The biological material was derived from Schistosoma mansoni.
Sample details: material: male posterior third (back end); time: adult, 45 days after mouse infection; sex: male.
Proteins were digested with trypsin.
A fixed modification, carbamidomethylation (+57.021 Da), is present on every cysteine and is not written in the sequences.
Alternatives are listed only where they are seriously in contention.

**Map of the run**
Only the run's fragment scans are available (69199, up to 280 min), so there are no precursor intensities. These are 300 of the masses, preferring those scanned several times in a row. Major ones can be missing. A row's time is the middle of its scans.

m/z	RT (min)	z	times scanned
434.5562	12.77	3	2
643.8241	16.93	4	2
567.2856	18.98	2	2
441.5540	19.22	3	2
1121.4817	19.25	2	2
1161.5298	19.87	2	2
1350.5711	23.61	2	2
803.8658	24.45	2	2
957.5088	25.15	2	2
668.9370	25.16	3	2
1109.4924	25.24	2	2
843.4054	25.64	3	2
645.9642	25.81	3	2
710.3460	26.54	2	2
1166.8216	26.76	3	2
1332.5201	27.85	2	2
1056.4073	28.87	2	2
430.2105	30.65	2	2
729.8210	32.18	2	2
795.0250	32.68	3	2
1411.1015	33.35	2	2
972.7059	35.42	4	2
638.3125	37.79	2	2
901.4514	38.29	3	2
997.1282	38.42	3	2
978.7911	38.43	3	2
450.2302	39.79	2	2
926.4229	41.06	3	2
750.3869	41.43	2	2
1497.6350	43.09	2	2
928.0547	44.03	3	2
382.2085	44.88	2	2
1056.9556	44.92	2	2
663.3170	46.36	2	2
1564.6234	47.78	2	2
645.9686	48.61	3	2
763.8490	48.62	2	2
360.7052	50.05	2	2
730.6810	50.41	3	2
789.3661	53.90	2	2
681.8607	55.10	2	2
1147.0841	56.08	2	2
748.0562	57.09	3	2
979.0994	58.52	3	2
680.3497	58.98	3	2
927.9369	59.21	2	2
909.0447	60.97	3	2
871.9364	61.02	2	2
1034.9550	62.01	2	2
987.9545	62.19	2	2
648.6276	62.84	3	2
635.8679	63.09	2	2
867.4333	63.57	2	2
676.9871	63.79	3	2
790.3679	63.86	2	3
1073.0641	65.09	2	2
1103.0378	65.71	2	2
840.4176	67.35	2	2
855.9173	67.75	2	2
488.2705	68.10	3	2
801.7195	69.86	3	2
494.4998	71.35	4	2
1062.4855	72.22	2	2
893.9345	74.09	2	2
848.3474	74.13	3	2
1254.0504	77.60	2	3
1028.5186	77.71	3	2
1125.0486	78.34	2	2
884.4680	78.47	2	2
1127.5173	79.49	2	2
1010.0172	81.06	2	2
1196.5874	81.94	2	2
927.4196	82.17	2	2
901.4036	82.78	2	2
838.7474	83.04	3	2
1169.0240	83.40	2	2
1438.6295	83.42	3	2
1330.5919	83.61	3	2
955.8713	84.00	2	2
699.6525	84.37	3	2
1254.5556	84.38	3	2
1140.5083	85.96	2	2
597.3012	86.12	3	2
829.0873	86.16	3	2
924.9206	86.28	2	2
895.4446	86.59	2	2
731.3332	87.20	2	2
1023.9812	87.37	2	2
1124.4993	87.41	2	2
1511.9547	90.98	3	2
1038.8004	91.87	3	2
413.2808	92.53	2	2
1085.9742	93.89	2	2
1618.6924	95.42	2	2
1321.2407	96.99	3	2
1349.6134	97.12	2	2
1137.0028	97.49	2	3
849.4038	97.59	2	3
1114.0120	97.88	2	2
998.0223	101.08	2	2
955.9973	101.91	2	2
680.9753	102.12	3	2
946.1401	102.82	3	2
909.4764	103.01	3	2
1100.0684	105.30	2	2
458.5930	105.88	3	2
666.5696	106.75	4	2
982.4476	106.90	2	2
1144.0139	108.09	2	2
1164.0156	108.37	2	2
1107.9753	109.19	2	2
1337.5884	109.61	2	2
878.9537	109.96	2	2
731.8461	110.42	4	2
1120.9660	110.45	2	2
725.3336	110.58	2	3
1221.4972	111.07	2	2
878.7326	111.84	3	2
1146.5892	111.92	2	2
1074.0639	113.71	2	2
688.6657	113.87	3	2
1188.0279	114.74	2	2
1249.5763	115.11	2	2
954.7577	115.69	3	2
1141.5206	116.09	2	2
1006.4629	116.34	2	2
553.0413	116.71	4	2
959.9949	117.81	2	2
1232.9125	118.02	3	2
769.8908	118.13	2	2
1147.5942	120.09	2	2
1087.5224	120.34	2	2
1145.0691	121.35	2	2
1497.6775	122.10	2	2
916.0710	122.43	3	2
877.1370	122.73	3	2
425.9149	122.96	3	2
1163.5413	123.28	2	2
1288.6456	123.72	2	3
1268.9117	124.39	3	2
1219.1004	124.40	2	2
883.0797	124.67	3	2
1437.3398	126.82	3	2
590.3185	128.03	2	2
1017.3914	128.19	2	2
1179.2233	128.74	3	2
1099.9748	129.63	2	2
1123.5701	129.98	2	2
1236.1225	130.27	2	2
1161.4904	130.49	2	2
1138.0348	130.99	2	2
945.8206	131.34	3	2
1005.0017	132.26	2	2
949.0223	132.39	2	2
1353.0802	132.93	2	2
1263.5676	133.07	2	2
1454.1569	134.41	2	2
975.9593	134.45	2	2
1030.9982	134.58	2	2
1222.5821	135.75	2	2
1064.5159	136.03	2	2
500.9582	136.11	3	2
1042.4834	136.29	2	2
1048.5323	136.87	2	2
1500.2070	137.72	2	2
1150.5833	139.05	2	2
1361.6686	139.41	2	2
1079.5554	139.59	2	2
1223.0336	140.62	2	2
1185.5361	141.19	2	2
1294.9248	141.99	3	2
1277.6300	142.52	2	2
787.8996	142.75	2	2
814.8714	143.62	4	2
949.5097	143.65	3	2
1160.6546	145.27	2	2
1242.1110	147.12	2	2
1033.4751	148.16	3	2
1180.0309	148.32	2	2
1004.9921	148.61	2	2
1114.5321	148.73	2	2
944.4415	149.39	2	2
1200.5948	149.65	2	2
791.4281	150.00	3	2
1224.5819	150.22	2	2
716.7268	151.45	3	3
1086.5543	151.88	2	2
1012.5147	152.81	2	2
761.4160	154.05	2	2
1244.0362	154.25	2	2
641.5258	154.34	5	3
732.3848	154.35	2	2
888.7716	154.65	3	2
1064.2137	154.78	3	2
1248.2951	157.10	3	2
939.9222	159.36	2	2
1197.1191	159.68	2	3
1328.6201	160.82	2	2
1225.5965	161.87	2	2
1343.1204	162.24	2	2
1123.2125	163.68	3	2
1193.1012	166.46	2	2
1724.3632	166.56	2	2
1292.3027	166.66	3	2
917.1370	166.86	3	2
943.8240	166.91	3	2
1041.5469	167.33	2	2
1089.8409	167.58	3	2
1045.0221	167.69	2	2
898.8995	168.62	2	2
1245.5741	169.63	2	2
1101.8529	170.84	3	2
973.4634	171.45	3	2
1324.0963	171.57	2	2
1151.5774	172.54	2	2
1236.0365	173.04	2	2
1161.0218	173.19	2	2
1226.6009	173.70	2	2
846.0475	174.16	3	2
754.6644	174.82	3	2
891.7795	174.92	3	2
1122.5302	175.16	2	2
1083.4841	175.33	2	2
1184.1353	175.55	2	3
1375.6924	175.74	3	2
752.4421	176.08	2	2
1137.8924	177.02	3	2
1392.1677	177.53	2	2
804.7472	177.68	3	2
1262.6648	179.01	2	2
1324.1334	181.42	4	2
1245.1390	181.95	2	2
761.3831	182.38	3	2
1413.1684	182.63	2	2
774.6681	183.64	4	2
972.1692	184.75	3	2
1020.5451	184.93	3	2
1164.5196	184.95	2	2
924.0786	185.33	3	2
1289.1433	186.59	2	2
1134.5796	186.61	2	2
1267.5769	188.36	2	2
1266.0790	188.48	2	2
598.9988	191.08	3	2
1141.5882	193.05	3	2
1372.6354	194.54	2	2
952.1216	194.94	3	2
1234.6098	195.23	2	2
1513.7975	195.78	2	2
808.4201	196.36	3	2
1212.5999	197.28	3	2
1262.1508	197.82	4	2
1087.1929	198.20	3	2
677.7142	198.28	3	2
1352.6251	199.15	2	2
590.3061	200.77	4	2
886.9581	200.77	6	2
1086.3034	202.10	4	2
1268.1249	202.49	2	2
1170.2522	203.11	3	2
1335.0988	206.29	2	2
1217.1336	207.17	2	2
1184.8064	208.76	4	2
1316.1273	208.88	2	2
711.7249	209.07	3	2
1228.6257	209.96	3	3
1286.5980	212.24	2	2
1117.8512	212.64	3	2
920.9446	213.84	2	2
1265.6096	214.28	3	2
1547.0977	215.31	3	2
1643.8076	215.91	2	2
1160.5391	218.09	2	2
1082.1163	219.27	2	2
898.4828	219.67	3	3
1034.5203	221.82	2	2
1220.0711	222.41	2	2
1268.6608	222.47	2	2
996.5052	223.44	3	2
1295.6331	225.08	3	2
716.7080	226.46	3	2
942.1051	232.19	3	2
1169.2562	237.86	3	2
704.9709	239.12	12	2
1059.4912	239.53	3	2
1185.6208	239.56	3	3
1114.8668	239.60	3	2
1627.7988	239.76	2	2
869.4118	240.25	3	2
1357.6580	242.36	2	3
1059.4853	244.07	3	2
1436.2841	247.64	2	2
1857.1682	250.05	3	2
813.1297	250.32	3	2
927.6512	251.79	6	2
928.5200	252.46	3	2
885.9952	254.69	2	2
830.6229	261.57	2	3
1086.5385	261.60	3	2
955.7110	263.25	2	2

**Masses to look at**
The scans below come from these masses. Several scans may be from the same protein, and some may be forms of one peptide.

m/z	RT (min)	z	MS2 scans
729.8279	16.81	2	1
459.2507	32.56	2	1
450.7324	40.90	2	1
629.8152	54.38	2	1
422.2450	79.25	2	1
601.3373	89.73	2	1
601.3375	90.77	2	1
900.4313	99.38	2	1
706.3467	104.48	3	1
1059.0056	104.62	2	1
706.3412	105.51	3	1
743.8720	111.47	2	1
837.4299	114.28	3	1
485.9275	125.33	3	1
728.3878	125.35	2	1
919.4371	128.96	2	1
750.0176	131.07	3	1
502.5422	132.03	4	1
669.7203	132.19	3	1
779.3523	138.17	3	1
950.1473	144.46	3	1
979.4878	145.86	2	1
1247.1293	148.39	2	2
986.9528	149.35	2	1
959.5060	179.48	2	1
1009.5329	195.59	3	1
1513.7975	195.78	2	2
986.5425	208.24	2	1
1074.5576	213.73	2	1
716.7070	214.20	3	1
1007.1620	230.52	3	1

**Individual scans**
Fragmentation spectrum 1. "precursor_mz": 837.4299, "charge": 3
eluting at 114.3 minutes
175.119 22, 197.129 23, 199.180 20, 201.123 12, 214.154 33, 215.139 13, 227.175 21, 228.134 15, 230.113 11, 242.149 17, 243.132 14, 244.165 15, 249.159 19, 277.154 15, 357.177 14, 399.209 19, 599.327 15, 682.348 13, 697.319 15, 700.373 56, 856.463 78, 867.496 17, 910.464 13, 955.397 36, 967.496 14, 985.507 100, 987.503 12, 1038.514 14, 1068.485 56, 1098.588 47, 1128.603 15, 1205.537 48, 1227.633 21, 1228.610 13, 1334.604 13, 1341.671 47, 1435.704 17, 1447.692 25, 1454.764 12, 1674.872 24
Identified fragments:
| m/z | ion |
|---|---|
| 175.119 | y1 |
| 399.209 | y3 |
| 599.327 | y5 |
| 700.373 | y6 |
| 856.463 | y8 |
| 985.507 | y9 |
| 1098.588 | y10 |
| 1227.633 | y11 |
| 1341.671 | y12 |
| 1454.764 | y13 |
| 242.149 | b2 |
| 967.496 | y9-H2O |
| 910.464 | b8-H2O |
| 1038.514 | b9-H2O |
| 214.154 | a2 |
| 199.180 | int(II-CO) |
| 201.123 | int(VT) |
| 215.139 | int(IE-CO) |
| 227.175 | int(II) |
| 228.134 | int(LN) |
| 230.113 | int(TQ) |
| 243.132 | int(IE) |
| 357.177 | int(IEN) |
Proposed peptides:
- QIIENTQTQLNEIEGVTTVHSR | secure, 99%

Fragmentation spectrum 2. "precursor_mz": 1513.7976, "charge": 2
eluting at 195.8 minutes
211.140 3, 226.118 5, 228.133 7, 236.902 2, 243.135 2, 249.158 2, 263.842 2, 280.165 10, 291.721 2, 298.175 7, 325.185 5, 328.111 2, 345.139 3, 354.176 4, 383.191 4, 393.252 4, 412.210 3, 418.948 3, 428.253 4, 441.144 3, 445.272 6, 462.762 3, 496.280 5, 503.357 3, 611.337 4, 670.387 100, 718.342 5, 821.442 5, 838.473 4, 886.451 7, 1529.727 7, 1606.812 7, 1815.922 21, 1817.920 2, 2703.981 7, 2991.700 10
Identified fragments:
| m/z | ion |
|---|---|
| 445.272 | y4 |
| 670.387 | y6 |
| 886.451 | y8 |
| 1815.922 | y16 |
| 228.133 | b2 |
| 325.185 | b3 |
| 838.473 | b8 |
| 428.253 | y4-NH3 |
| 821.442 | b8-NH3 |
| 211.140 | int(PL) |
| 226.118 | int(PQ) |
| 280.165 | int(PLS-H2O) |
| 298.175 | int(PLS) |
| 345.139 | int(SEQ) |
| 354.176 | int(PQQ) |
| 611.337 | int(PLSLAE) |
Proposed peptides:
- INPLSLAELCVPISEQYVITDPQQGIK via the M+1 peak | probable, 90%

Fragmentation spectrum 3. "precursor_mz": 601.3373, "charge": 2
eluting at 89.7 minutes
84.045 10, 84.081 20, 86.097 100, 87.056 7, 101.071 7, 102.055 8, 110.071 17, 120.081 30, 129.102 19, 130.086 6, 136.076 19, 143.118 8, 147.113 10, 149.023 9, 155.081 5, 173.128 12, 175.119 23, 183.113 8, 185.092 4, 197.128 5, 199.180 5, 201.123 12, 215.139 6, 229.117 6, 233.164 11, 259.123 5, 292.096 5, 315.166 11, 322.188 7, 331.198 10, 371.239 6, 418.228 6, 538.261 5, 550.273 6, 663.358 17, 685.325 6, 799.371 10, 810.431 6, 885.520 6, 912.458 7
Identified fragments:
| m/z | ion |
|---|---|
| 147.113 | y1 |
| 331.198 | y3 |
| 418.228 | y4 |
| 201.123 | b2 |
| 129.102 | y1-H2O |
| 130.086 | y1-NH3 |
| 183.113 | b2-H2O |
| 173.128 | a2 |
| 84.045 | Imm-E-H2O |
| 84.081 | Imm-K-NH3 |
| 86.097 | Imm-L/I |
| 102.055 | Imm-E |
Proposed peptides:
- VTEIDLLSPSK | probable, 90%

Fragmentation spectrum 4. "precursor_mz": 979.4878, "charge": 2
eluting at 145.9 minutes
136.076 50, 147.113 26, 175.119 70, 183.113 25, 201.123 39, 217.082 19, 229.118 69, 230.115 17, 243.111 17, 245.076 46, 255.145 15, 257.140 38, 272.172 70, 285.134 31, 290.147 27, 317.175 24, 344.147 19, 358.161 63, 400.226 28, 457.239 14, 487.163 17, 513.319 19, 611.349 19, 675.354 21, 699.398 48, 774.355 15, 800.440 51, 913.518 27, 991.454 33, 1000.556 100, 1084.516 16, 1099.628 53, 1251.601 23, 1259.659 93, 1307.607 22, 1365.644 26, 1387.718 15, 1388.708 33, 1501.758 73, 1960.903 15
Identified fragments:
| m/z | ion |
|---|---|
| 175.119 | y1 |
| 272.172 | y2 |
| 400.226 | y3 |
| 513.319 | y4 |
| 699.398 | y5 |
| 800.440 | y6 |
| 913.518 | y7 |
| 1000.556 | y8 |
| 1099.628 | y9 |
| 1259.659 | y10 |
| 1387.718 | y11 |
| 1501.758 | y12 |
| 229.118 | b2 |
| 358.161 | b3 |
| 255.145 | y2-NH3 |
| 201.123 | a2 |
| 217.082 | int(DE-CO) |
| 243.111 | int(NQ) |
| 245.076 | int(DE) |
| 344.147 | int(DEV) |
Proposed peptides:
- IDEVNQCVSLTWLQPR | probable, 90%

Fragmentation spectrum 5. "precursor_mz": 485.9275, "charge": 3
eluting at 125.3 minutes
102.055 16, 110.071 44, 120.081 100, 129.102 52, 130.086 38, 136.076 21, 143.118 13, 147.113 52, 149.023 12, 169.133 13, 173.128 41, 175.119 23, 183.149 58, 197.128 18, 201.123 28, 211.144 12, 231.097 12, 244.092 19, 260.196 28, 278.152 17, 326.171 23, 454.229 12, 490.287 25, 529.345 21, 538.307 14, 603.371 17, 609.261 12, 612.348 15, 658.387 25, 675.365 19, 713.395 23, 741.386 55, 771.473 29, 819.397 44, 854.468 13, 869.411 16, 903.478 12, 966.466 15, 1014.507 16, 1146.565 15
Identified fragments:
| m/z | ion |
|---|---|
| 147.113 | y1 |
| 278.152 | y2 |
| 538.307 | y4 |
| 675.365 | y5 |
| 903.478 | y7 |
| 1146.565 | y9 |
| 197.128 | b2 |
| 129.102 | y1-H2O |
| 130.086 | y1-NH3 |
| 1014.507 | y8-NH3 |
| 169.133 | a2 |
| 326.171 | int(PID) |
| 454.229 | int(PIDQ) |
| 102.055 | Imm-E |
| 110.071 | Imm-H |
| 120.081 | Imm-F |
Proposed peptides:
- VPIDQVEHFLMK | secure, 99%
Looks chimeric with: IDRLNELITELK (3+, m/z 486.28): y2 260.196, y4 490.287, y5 603.371, b5 612.348, b6 741.386, b7 854.468

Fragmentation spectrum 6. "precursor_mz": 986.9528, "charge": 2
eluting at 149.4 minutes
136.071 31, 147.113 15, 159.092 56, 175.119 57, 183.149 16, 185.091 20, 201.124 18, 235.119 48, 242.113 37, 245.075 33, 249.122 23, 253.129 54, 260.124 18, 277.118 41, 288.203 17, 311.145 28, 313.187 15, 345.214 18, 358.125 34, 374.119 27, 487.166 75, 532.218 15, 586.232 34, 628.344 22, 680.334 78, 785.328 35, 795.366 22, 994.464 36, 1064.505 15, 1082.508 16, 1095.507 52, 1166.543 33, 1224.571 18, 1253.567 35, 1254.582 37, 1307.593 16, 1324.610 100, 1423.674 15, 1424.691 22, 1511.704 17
Identified fragments:
| m/z | ion |
|---|---|
| 175.119 | y1 |
| 680.334 | y5 |
| 795.366 | y6 |
| 994.464 | y8 |
| 1095.507 | y9 |
| 1166.543 | y10 |
| 1253.567 | y11 |
| 1324.610 | y12 |
| 1423.674 | y13 |
| 277.118 | b2 |
| 1307.593 | y12-NH3 |
| 532.218 | b4-H2O |
| 249.122 | a2 |
| 242.113 | int(SAT-H2O) |
| 260.124 | int(SAT) |
| 159.092 | Imm-W |
Proposed peptides:
- FEWSVASATAQDYLNDR | secure, 99%

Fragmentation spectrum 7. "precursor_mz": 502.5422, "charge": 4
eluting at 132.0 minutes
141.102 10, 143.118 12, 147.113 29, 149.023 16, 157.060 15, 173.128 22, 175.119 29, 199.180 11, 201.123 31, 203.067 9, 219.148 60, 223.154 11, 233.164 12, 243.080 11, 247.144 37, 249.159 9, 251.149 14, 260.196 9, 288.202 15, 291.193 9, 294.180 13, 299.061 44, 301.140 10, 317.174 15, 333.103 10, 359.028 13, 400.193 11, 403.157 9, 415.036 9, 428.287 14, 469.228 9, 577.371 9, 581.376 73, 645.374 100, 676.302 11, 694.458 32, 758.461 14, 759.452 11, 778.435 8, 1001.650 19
Identified fragments:
| m/z | ion |
|---|---|
| 147.113 | y1 |
| 260.196 | y2 |
| 428.287 | y4 |
| 1001.650 | y9 |
| 203.067 | b2 |
Proposed peptides:
- SDVVFACVKPHILLPALK | probable, 90%

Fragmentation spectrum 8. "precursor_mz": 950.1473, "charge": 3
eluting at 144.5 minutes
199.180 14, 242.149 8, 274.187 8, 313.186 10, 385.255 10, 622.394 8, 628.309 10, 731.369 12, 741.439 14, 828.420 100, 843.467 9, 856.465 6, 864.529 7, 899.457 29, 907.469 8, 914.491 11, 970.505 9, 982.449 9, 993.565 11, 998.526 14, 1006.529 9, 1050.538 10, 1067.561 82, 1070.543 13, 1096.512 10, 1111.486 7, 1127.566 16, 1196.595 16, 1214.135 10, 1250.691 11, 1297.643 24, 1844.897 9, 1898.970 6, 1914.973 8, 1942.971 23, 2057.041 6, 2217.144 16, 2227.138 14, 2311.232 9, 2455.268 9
Identified fragments: nothing assigned
Proposed peptides:
- LNNEKVIRETNEAELNEWPHSIGR | uncertain, 45%
Looks chimeric with: AAVAWEPSKPLVIEEVEVAPPSSGEVR (3+, m/z 949.50): b3 242.149, y2 274.187, b4 313.186, b6 628.309, y7 731.369, y8 828.420, y9 899.457, y10 998.526, y11 1127.566

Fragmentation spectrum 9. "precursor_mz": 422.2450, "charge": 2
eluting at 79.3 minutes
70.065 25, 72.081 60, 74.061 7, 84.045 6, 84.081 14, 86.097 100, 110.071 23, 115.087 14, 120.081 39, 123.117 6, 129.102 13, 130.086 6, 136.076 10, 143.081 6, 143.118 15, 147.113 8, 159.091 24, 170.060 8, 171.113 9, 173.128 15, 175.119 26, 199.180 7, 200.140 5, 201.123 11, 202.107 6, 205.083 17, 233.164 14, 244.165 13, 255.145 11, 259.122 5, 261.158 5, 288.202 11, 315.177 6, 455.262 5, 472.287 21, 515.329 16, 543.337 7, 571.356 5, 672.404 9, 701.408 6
Identified fragments:
| m/z | ion |
|---|---|
| 175.119 | y1 |
| 288.202 | y2 |
| 515.329 | y4 |
| 701.408 | y5 |
| 143.081 | b2 |
| 115.087 | a2 |
| 86.097 | Imm-L/I |
| 159.091 | Imm-W |
Proposed peptides:
- AAWNILR | probable, 90%

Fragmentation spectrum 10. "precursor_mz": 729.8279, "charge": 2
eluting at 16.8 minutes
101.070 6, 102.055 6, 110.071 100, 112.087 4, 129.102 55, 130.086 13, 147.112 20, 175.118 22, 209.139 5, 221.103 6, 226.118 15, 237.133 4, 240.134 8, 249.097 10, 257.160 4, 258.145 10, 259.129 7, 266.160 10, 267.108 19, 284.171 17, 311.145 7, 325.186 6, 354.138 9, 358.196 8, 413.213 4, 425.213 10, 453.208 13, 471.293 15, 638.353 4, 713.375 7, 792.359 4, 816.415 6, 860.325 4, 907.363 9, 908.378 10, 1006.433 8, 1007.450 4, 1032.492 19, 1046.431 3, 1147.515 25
Identified fragments:
| m/z | ion |
|---|---|
| 147.112 | y1 |
| 284.171 | y2 |
| 413.213 | y3 |
| 792.359 | y6 |
| 907.363 | y7 |
| 1006.433 | y8 |
| 453.208 | b4 |
| 1046.431 | b9 |
| 129.102 | y1-H2O |
| 130.086 | y1-NH3 |
| 266.160 | y2-H2O |
| 425.213 | a4 |
| 354.138 | int(SEH) |
| 102.055 | Imm-E |
| 110.071 | Imm-H |
Proposed peptides:
- VSEHVDTYDEHK | secure, 99%

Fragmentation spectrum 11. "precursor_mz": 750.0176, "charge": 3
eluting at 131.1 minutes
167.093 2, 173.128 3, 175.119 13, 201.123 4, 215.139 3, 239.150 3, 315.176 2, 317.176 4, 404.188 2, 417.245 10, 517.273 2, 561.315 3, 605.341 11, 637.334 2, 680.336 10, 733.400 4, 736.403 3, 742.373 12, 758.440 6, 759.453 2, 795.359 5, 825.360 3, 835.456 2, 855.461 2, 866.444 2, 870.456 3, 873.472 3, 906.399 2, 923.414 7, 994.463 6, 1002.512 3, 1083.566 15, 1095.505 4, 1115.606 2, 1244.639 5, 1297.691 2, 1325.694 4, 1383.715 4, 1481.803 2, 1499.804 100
Relative to scan 6, this peptide measures about 275.14 Da heavier. The peaks in common include scan 6's y1, y5, y6, y8 and y9.
Identified fragments:
| m/z | ion |
|---|---|
| 175.119 | y1 |
| 404.188 | y3 |
| 517.273 | y4 |
| 680.336 | y5 |
| 795.359 | y6 |
| 923.414 | y7 |
| 994.463 | y8 |
| 1095.505 | y9 |
| 825.360 | b6 |
| 906.399 | y7-NH3 |
Proposed peptides:
- M[+15.9949]KFEWSVASATAQDYLNDR | secure, 99%

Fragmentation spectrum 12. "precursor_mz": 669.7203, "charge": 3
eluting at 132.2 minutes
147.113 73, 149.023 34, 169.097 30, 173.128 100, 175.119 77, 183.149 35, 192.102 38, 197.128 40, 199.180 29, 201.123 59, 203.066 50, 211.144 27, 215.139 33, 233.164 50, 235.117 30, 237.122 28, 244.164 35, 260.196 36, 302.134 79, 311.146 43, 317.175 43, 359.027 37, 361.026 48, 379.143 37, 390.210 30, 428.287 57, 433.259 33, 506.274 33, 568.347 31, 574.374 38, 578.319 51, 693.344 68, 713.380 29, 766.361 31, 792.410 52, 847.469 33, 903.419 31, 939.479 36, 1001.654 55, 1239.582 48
Same neutral mass as scan 7, at another charge and at about the same time. The peaks in common include that scan's b2, y1, y2, y4 and y9.
Identified fragments:
| m/z | ion |
|---|---|
| 147.113 | y1 |
| 260.196 | y2 |
| 428.287 | y4 |
| 1001.654 | y9 |
| 203.066 | b2 |
| 302.134 | b3 |
Proposed peptides:
- SDVVFACVKPHILLPALK | probable, 90%

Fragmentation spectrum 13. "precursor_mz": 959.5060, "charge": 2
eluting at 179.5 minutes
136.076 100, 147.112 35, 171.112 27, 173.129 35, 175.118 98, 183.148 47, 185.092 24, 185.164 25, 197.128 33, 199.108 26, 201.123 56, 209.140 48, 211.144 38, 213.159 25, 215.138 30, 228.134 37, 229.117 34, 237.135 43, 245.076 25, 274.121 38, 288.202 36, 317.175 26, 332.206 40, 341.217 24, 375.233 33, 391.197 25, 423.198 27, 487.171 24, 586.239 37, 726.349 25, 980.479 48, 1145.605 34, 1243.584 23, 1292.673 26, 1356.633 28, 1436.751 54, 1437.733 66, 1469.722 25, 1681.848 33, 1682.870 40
Identified fragments:
| m/z | ion |
|---|---|
| 175.118 | y1 |
| 375.233 | y3 |
| 1145.605 | y10 |
| 1292.673 | y11 |
| 1436.751 | y13 |
| 211.144 | b2 |
| 183.148 | a2 |
| 228.134 | int(GIG) |
Proposed peptides:
- LPTGIGSFSNLVELDISR | favoured, 75%
- HVLVILTDMSSYAEALR | outside chance, 15%

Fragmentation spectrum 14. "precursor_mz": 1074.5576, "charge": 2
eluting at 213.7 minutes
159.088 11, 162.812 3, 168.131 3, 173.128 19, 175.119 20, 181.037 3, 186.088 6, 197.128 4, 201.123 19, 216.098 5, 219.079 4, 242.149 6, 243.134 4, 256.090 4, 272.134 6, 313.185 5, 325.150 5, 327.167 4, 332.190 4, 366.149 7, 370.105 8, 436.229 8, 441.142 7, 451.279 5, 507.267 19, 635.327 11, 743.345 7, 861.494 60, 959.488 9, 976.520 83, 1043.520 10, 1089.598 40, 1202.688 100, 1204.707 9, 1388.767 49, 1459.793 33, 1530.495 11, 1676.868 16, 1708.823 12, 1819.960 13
Identified fragments:
| m/z | ion |
|---|---|
| 175.119 | y1 |
| 436.229 | y3 |
| 507.267 | y4 |
| 635.327 | y5 |
| 861.494 | y7 |
| 976.520 | y8 |
| 1089.598 | y9 |
| 1202.688 | y10 |
| 1388.767 | y11 |
| 1459.793 | y12 |
| 201.123 | b2 |
| 272.134 | y2-NH3 |
| 959.488 | y8-NH3 |
| 173.128 | a2 |
| 186.088 | int(QG) |
| 242.149 | int(LQ) |
| 313.185 | int(LQA) |
Proposed peptides:
- SLQGSSEAWLIDLLQAFNR | secure, 99%

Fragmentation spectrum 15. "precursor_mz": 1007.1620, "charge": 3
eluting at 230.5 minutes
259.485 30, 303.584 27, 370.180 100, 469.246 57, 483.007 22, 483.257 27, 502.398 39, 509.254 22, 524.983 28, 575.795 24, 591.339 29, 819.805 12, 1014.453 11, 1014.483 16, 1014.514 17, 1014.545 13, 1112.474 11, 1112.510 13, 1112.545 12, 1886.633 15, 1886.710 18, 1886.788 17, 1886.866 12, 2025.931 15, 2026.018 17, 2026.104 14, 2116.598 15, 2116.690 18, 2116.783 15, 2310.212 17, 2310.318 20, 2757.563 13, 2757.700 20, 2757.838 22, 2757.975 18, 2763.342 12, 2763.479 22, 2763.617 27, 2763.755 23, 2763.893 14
Identified fragments: nothing assigned
Proposed peptides: not identified

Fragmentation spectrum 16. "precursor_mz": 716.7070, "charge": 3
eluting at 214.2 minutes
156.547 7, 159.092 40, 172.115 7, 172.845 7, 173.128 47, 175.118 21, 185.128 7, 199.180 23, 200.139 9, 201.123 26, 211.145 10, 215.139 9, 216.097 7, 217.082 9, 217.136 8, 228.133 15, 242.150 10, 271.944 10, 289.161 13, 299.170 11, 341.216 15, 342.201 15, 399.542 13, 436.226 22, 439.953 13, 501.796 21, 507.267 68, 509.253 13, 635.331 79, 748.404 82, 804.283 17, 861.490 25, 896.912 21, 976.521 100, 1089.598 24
The same neutral mass as scan 14, at another charge and at about the same time. The peaks in common include scan 14's b2, y1, y3, y4, y5, y7, y8 and y9.
Identified fragments:
| m/z | ion |
|---|---|
| 175.118 | y1 |
| 289.161 | y2 |
| 436.226 | y3 |
| 507.267 | y4 |
| 635.331 | y5 |
| 748.404 | y6 |
| 861.490 | y7 |
| 976.521 | y8 |
| 1089.598 | y9 |
| 201.123 | b2 |
| 173.128 | a2 |
| 217.082 | int(SE) |
| 242.150 | int(LQ) |
| 299.170 | int(LQG) |
| 342.201 | int(LID) |
| 159.092 | Imm-W |
Proposed peptides:
- SLQGSSEAWLIDLLQAFNR | secure, 99%

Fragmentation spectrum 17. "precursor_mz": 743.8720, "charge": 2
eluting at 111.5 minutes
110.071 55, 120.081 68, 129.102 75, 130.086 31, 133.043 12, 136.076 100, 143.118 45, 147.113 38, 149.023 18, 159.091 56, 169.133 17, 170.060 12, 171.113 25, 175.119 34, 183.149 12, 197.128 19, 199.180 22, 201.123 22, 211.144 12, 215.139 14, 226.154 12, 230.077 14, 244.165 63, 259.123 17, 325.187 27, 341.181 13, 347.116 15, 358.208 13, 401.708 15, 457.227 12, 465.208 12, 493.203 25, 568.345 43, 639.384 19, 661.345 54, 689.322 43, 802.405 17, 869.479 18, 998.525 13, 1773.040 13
Identified fragments:
| m/z | ion |
|---|---|
| 147.113 | y1 |
| 244.165 | y2 |
| 347.116 | b2 |
| 129.102 | y1-H2O |
| 130.086 | y1-NH3 |
| 226.154 | y2-H2O |
| 133.043 | Imm-C(cam) |
| 159.091 | Imm-W |
Proposed peptides:
- WCVQADLVAAEPK | probable, 90%

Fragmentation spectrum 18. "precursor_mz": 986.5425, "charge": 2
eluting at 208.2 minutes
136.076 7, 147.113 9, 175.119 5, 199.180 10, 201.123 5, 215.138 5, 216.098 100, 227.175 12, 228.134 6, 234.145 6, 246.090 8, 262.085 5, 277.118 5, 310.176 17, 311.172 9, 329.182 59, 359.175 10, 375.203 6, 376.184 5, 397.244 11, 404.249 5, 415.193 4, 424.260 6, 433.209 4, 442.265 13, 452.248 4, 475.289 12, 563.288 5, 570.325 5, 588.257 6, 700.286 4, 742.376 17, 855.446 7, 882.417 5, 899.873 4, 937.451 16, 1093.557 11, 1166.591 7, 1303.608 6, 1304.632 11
Identified fragments:
| m/z | ion |
|---|---|
| 147.113 | y1 |
| 310.176 | y2 |
| 570.325 | y4 |
| 742.376 | y6 |
| 216.098 | b2 |
| 329.182 | b3 |
| 442.265 | b4 |
| 311.172 | b3-H2O |
| 199.180 | int(LI-CO) |
| 201.123 | int(LS) |
| 227.175 | int(LI) |
| 228.134 | int(NL) |
| 375.203 | int(NFL) |
| 376.184 | int(DFI) |
| 433.209 | int(FLGD) |
| 136.076 | Imm-Y |
Proposed peptides:
- TNLILLSTNFLGDFIYK | secure, 99%

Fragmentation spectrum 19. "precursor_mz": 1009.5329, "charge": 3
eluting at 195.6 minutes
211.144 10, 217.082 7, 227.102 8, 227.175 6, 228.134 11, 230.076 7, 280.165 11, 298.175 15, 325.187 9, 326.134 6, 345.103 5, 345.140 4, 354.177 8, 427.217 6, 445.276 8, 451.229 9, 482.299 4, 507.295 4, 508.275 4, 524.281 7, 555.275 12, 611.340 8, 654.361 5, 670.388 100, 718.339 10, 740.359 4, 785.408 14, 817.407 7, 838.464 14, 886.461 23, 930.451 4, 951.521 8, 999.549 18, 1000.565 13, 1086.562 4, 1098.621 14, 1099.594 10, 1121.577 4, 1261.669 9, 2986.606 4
Identified fragments:
| m/z | ion |
|---|---|
| 445.276 | y4 |
| 670.388 | y6 |
| 785.408 | y7 |
| 886.461 | y8 |
| 999.549 | y9 |
| 1098.621 | y10 |
| 1261.669 | y11 |
| 228.134 | b2 |
| 325.187 | b3 |
| 838.464 | b8 |
| 507.295 | b5-H2O |
| 508.275 | b5-NH3 |
| 211.144 | int(PL) |
| 217.082 | int(SE) |
| 280.165 | int(PLS-H2O) |
| 298.175 | int(PLS) |
| 345.140 | int(SEQ) |
| 354.177 | int(PQQ) |
| 427.217 | int(PISE) |
| 482.299 | int(PLSLA) |
| 524.281 | int(PQQGI) |
| 555.275 | int(PISEQ) |
| 611.340 | int(PLSLAE) |
| 718.339 | int(PISEQY) |
Proposed peptides:
- INPLSLAELCVPISEQYVITDPQQGIK via the M+1 peak | favoured, 80%
- INPLSLAELCVPISEQ[+0.9840]YVITDPQQGIK | outside chance, 5%

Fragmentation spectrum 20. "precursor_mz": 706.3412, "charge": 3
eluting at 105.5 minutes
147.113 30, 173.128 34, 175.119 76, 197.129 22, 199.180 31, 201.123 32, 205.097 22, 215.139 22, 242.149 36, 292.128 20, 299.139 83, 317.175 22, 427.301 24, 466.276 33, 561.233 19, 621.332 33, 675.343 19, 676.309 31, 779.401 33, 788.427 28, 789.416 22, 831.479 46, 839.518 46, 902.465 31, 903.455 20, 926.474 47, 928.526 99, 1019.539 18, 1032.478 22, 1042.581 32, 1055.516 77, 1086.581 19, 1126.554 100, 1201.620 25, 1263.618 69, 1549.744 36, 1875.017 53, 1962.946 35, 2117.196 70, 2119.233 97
Identified fragments:
| m/z | ion |
|---|---|
| 175.119 | y1 |
| 779.401 | y6 |
| 926.474 | y7 |
| 1055.516 | y8 |
| 1126.554 | y9 |
| 1263.618 | y10 |
| 1549.744 | y13 |
| 299.139 | a2 |
Proposed peptides:
- YYQITGQHAEFYQEALR | probable, 90%

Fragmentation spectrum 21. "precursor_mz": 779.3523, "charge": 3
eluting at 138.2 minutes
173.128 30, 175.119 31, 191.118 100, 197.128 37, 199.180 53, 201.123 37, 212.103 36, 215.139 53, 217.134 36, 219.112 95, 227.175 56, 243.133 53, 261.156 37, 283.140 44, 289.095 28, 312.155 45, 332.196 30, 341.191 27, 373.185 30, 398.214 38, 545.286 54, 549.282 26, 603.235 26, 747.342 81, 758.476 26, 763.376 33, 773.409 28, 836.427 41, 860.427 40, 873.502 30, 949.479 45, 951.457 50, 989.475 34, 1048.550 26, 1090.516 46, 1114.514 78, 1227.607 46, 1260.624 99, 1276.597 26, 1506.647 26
Identified fragments:
| m/z | ion |
|---|---|
| 261.156 | y2 |
| 398.214 | y3 |
| 545.286 | y4 |
| 747.342 | y6 |
| 860.427 | y7 |
| 989.475 | y8 |
| 1090.516 | y9 |
| 1276.597 | y10 |
| 1506.647 | y12 |
| 201.123 | b2 |
| 312.155 | b3-H2O |
| 173.128 | a2 |
| 373.185 | int(PFQ) |
Proposed peptides:
- ISEAGPFQDDWTEISDFHNK | secure, 99%

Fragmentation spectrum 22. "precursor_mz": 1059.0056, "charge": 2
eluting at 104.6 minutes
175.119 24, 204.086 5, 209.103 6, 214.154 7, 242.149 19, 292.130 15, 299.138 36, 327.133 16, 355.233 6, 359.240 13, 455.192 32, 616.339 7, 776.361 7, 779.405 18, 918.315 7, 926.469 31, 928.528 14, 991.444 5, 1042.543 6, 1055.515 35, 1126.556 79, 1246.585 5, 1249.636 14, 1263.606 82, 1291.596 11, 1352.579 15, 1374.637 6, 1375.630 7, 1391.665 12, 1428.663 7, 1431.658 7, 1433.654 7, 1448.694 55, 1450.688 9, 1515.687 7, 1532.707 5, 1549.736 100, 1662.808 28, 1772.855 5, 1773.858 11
The same neutral mass as scan 20, at another charge. The peaks in common include scan 20's y1, y6, y7, y8, y9, y10 and y13.
Identified fragments:
| m/z | ion |
|---|---|
| 175.119 | y1 |
| 359.240 | y3 |
| 616.339 | y5 |
| 779.405 | y6 |
| 926.469 | y7 |
| 1055.515 | y8 |
| 1126.556 | y9 |
| 1263.606 | y10 |
| 1391.665 | y11 |
| 1448.694 | y12 |
| 1549.736 | y13 |
| 1662.808 | y14 |
| 327.133 | b2 |
| 455.192 | b3 |
| 1246.585 | y10-NH3 |
| 1374.637 | y11-NH3 |
| 1431.658 | y12-NH3 |
| 1532.707 | y13-NH3 |
| 1772.855 | y15-H2O |
| 1773.858 | y15-NH3 |
| 299.138 | a2 |
| 209.103 | int(HA) |
| 214.154 | int(QI-CO) |
| 242.149 | int(QI) |
| 292.130 | int(YQ) |
| 1375.630 | y11-NH3 iso1 |
Proposed peptides:
- YYQITGQHAEFYQEALR | secure, 99%

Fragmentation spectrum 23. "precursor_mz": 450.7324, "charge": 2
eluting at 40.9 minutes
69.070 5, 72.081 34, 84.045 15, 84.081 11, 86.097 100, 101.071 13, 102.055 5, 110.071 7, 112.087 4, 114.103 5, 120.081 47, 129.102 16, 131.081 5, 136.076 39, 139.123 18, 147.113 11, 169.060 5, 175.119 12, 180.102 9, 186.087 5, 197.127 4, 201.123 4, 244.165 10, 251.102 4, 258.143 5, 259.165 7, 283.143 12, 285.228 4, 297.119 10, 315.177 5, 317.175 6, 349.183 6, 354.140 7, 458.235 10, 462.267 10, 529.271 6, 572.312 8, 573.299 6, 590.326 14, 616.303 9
Identified fragments:
| m/z | ion |
|---|---|
| 175.119 | y1 |
| 349.183 | y3 |
| 462.267 | y4 |
| 590.326 | y5 |
| 572.312 | y5-H2O |
| 573.299 | y5-NH3 |
| 283.143 | a2 |
| 201.123 | int(LS) |
| 84.045 | Imm-Q-NH3 |
| 86.097 | Imm-L/I |
| 101.071 | Imm-Q |
| 112.087 | Imm-R-NH3 |
| 120.081 | Imm-F |
| 136.076 | Imm-Y |
Proposed peptides:
- FYQLSSR | favoured, 80%

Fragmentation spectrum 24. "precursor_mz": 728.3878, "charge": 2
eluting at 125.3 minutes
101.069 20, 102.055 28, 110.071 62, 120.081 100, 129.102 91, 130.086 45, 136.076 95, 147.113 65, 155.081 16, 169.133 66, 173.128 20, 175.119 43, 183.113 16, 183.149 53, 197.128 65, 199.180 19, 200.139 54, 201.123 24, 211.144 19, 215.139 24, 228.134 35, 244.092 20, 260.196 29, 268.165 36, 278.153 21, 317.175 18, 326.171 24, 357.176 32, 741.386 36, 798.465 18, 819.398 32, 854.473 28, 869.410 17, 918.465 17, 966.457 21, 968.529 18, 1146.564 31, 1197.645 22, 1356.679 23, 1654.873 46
Same neutral mass as scan 5, at another charge and at about the same time. The peaks in common include that scan's b2, y1, y2 and y9.
Identified fragments:
| m/z | ion |
|---|---|
| 147.113 | y1 |
| 278.153 | y2 |
| 1146.564 | y9 |
| 197.128 | b2 |
| 918.465 | b8 |
| 129.102 | y1-H2O |
| 130.086 | y1-NH3 |
| 169.133 | a2 |
| 326.171 | int(PID) |
| 357.176 | int(IDQ) |
| 101.069 | Imm-Q |
| 102.055 | Imm-E |
| 110.071 | Imm-H |
| 120.081 | Imm-F |
Proposed peptides:
- VPIDQVEHFLMK | secure, 99%

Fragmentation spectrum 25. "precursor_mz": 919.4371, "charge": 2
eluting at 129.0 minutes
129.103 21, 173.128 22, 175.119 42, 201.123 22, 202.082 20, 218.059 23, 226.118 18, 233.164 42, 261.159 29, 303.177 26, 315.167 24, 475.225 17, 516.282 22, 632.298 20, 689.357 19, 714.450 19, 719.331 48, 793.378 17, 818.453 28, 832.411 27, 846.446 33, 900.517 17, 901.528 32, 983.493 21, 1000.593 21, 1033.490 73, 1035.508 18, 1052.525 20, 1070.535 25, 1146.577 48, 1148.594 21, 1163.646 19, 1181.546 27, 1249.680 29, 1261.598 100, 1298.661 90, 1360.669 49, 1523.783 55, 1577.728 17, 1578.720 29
Identified fragments:
| m/z | ion |
|---|---|
| 175.119 | y1 |
| 303.177 | y2 |
| 632.298 | y5 |
| 719.331 | y6 |
| 832.411 | y7 |
| 1033.490 | y9 |
| 1146.577 | y10 |
| 1261.598 | y11 |
| 1360.669 | y12 |
| 1577.728 | y14 |
| 261.159 | b2 |
| 233.164 | a2 |
| 173.128 | int(SL-CO) |
| 201.123 | int(SL) |
| 218.059 | int(GC) |
| 1578.720 | y14 iso1 |
Proposed peptides:
- FLGCVDLNSLSAEEQR | secure, 99%
Looks chimeric with: NSIGSESYVADEIIIAR (2+, m/z 918.97): b2 202.082, b3 315.167, y6 714.450, y8 900.517, y11 1249.680

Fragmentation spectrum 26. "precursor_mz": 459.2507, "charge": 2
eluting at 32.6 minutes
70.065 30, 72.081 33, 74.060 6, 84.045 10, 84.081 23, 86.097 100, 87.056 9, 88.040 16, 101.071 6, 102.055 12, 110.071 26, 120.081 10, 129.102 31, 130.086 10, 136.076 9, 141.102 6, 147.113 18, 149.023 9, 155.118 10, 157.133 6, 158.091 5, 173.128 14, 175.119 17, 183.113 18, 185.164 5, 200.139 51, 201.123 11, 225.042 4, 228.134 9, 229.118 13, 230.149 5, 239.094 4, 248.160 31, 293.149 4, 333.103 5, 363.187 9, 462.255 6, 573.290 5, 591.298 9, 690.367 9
Identified fragments:
| m/z | ion |
|---|---|
| 147.113 | y1 |
| 248.160 | y2 |
| 363.187 | y3 |
| 462.255 | y4 |
| 591.298 | y5 |
| 690.367 | y6 |
| 228.134 | b2 |
| 129.102 | y1-H2O |
| 130.086 | y1-NH3 |
| 230.149 | y2-H2O |
| 573.290 | y5-H2O |
| 87.056 | a1 |
| 200.139 | a2 |
| 201.123 | int(VE-CO) |
| 229.118 | int(VE) |
| 72.081 | Imm-V |
| 74.060 | Imm-T |
| 84.045 | Imm-E-H2O |
| 84.081 | Imm-K-NH3 |
| 86.097 | Imm-L/I |
| 88.040 | Imm-D |
| 102.055 | Imm-E |
Proposed peptides:
- NLVEVDTK | secure, 99%

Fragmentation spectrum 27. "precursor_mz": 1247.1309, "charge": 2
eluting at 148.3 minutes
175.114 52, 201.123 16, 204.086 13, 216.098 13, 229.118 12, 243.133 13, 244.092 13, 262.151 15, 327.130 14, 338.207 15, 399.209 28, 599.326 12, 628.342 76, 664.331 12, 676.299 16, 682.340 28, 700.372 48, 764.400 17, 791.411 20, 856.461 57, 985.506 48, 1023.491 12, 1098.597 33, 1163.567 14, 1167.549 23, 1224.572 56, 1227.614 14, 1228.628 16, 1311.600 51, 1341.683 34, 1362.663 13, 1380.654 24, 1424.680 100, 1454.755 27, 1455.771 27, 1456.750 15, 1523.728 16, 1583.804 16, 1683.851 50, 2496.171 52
Compared with scan 1, this peptide measures about 17.02 Da lighter. Recurring here: scan 1's y3, y5, y6, y8, y9, y10, y12 and y13.
Identified fragments:
| m/z | ion |
|---|---|
| 262.151 | y2 |
| 399.209 | y3 |
| 599.326 | y5 |
| 700.372 | y6 |
| 856.461 | y8 |
| 985.506 | y9 |
| 1098.597 | y10 |
| 1341.683 | y12 |
| 1454.755 | y13 |
| 1683.851 | y15 |
| 338.207 | b3 |
| 682.340 | b6 |
| 664.331 | b6-H2O |
| 1455.771 | y13 iso1 |
Proposed peptides:
- [-17.0265]-QIIENTQTQLNEIEGVTTVHSR | secure, 99%

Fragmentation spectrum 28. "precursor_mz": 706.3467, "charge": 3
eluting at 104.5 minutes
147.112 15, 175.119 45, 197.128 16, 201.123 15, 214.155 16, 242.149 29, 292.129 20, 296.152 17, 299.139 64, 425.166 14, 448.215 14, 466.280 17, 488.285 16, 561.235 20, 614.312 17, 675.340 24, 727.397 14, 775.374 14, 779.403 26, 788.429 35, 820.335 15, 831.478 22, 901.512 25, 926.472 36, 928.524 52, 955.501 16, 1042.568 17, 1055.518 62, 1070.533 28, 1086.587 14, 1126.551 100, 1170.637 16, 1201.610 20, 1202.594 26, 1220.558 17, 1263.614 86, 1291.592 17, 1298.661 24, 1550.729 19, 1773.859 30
The same precursor as scan 20. The peaks in common include scan 20's y1, y6, y7, y8, y9 and y10.
Identified fragments:
| m/z | ion |
|---|---|
| 175.119 | y1 |
| 488.285 | y4 |
| 779.403 | y6 |
| 926.472 | y7 |
| 1055.518 | y8 |
| 1126.551 | y9 |
| 1263.614 | y10 |
| 775.374 | y13^2 |
| 1773.859 | y15-NH3 |
| 299.139 | a2 |
| 214.155 | int(QI-CO) |
| 242.149 | int(QI) |
| 292.129 | int(YQ) |
Proposed peptides:
- YYQITGQHAEFYQEALR | probable, 90%

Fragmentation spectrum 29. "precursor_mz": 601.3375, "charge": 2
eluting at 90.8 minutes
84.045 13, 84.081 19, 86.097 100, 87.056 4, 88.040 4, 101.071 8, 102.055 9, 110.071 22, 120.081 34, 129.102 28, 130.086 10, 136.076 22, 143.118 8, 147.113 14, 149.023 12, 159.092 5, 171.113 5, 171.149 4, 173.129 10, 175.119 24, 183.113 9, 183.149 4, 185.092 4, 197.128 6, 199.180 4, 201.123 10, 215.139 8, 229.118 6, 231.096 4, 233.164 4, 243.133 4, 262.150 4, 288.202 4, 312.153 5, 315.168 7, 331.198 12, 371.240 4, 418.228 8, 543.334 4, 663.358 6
Same precursor as scan 3. Recurring here: that scan's b2, y1, y3 and y4.
Identified fragments:
| m/z | ion |
|---|---|
| 147.113 | y1 |
| 331.198 | y3 |
| 418.228 | y4 |
| 201.123 | b2 |
| 129.102 | y1-H2O |
| 130.086 | y1-NH3 |
| 183.113 | b2-H2O |
| 312.153 | b3-H2O |
| 173.129 | a2 |
| 84.045 | Imm-E-H2O |
| 84.081 | Imm-K-NH3 |
| 86.097 | Imm-L/I |
| 88.040 | Imm-D |
| 102.055 | Imm-E |
Proposed peptides:
- VTEIDLLSPSK | probable, 90%

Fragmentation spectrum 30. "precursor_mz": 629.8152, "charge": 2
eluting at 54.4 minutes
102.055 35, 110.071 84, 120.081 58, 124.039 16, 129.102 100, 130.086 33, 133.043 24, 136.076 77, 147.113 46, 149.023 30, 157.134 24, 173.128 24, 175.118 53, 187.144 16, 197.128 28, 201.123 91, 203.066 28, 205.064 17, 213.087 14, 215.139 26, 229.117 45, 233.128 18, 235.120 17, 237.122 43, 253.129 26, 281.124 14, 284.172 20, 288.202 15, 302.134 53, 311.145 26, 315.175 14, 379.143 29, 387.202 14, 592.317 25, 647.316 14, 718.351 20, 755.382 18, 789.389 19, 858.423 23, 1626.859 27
Identified fragments:
| m/z | ion |
|---|---|
| 253.129 | y2 |
| 858.423 | y7 |
| 203.066 | b2 |
| 302.134 | b3 |
| 235.120 | y2-H2O |
| 379.143 | int(FAC) |
| 110.071 | Imm-H |
| 120.081 | Imm-F |
| 133.043 | Imm-C(cam) |
Proposed peptides:
- SDVVFACVKPH | uncertain, 40%
- LSDPLDDVAWK | outside chance, 10%

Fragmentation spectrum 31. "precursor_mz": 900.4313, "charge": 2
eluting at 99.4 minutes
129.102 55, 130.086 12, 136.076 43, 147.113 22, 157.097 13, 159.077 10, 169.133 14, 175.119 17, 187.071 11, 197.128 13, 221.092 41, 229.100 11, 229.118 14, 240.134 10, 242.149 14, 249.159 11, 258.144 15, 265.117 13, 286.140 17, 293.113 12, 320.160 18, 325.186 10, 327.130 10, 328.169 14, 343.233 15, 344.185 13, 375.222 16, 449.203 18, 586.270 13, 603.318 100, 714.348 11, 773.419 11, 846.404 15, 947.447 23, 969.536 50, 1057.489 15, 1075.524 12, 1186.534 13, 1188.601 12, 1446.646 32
Identified fragments:
| m/z | ion |
|---|---|
| 147.113 | y1 |
| 375.222 | y3 |
| 603.318 | y5 |
| 846.404 | y7 |
| 947.447 | y8 |
| 1188.601 | y10 |
| 221.092 | b2 |
| 320.160 | b3 |
| 449.203 | b4 |
| 129.102 | y1-H2O |
| 130.086 | y1-NH3 |
| 258.144 | y2-H2O |
| 714.348 | y6-H2O |
| 1057.489 | y9-H2O |
| 157.097 | int(GV) |
| 229.100 | int(PM) |
| 229.118 | int(VE) |
| 242.149 | int(IQ) |
| 265.117 | int(EY-CO) |
| 286.140 | int(GVE) |
| 293.113 | int(EY) |
| 328.169 | int(PMV) |
| 136.076 | Imm-Y |
Proposed peptides:
- YGVEYIQTNEPMVEK | secure, 99%

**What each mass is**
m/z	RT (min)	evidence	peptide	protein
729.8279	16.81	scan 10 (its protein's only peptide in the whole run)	VSEHVDTYDEHK	SmKK7 (G4VTQ0) (rests on one peptide)
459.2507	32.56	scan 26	NLVEVDTK	26S proteasome non-ATPase regulatory subunit 13 (C4QP66)
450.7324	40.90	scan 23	FYQLSSR (uncertain)	26S proteasome non-ATPase regulatory subunit 13 (C4QP66), if the peptide is right
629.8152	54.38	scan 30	SDVVFACVKPH (only a guess)	pyrroline-5-carboxylate reductase (G4V8Z5), if the peptide is right
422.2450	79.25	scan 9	AAWNILR	Egf-like domain protein (A0A5K4ESR8)
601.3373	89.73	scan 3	VTEIDLLSPSK	Egf-like domain protein (A0A5K4ESR8)
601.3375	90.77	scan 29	VTEIDLLSPSK	Egf-like domain protein (A0A5K4ESR8)
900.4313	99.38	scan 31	YGVEYIQTNEPMVEK	pyrroline-5-carboxylate reductase (G4V8Z5)
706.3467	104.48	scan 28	YYQITGQHAEFYQEALR	26S proteasome non-ATPase regulatory subunit 13 (C4QP66)
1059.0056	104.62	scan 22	YYQITGQHAEFYQEALR	26S proteasome non-ATPase regulatory subunit 13 (C4QP66)
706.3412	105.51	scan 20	YYQITGQHAEFYQEALR	26S proteasome non-ATPase regulatory subunit 13 (C4QP66)
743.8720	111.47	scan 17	WCVQADLVAAEPK	26S proteasome non-ATPase regulatory subunit 13 (C4QP66)
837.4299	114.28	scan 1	QIIENTQTQLNEIEGVTTVHSR	26S proteasome non-ATPase regulatory subunit 13 (C4QP66)
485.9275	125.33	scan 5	VPIDQVEHFLMK	26S proteasome non-ATPase regulatory subunit 13 (C4QP66)
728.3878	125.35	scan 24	VPIDQVEHFLMK	26S proteasome non-ATPase regulatory subunit 13 (C4QP66)
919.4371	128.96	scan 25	FLGCVDLNSLSAEEQR	26S proteasome non-ATPase regulatory subunit 13 (C4QP66)
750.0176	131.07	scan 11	M[+15.9949]KFEWSVASATAQDYLNDR	26S proteasome non-ATPase regulatory subunit 13 (C4QP66)
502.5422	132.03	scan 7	SDVVFACVKPHILLPALK	pyrroline-5-carboxylate reductase (G4V8Z5)
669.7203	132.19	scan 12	SDVVFACVKPHILLPALK	pyrroline-5-carboxylate reductase (G4V8Z5)
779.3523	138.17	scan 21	ISEAGPFQDDWTEISDFHNK	26S proteasome non-ATPase regulatory subunit 13 (C4QP66)
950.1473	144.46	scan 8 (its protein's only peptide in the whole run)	LNNEKVIRETNEAELNEWPHSIGR (only a guess)	Putative cationic amino acid transporter (G4VCI8), if the peptide is right (rests on one peptide)
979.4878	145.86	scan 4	IDEVNQCVSLTWLQPR	26S proteasome non-ATPase regulatory subunit 13 (C4QP66)
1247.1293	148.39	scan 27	[-17.0265]-QIIENTQTQLNEIEGVTTVHSR	26S proteasome non-ATPase regulatory subunit 13 (C4QP66)
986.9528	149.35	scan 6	FEWSVASATAQDYLNDR	26S proteasome non-ATPase regulatory subunit 13 (C4QP66)
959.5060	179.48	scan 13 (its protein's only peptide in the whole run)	LPTGIGSFSNLVELDISR (uncertain)	Cell polarity protein (A0A3Q0KJY9), if the peptide is right (rests on one peptide)
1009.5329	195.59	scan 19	INPLSLAELCVPISEQYVITDPQQGIK via the M+1 peak (uncertain)	26S proteasome non-ATPase regulatory subunit 13 (C4QP66)
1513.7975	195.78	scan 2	INPLSLAELCVPISEQYVITDPQQGIK via the M+1 peak	26S proteasome non-ATPase regulatory subunit 13 (C4QP66)
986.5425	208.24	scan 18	TNLILLSTNFLGDFIYK	26S proteasome non-ATPase regulatory subunit 13 (C4QP66)
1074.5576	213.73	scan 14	SLQGSSEAWLIDLLQAFNR	26S proteasome non-ATPase regulatory subunit 13 (C4QP66)
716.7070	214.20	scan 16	SLQGSSEAWLIDLLQAFNR	26S proteasome non-ATPase regulatory subunit 13 (C4QP66)
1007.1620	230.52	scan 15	unknown	-

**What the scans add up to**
- Scans 1, 2, 4, 5, 6, 11, 14, 16, 17, 18, 19, 20, 21, 22, 24, 25, 26, 27 and 28: 13 peptides of 26S proteasome non-ATPase regulatory subunit 13 (C4QP66). These scans cover residues 1-39, 62-105, 145-166, 174-206, 236-254, 267-279, 314-325, 336-351 and 377-384 of its 388 residues. Scan 23 may belong here too.
- Scans 3, 9 and 29: 2 peptides of Egf-like domain protein (A0A5K4ESR8). These scans cover residues 135-145 and 372-378 of its 2155 residues.
- Scans 7, 12 and 31: 2 peptides of pyrroline-5-carboxylate reductase (G4V8Z5). These scans cover residues 92-124 of its 313 residues. Scan 30 may belong here too.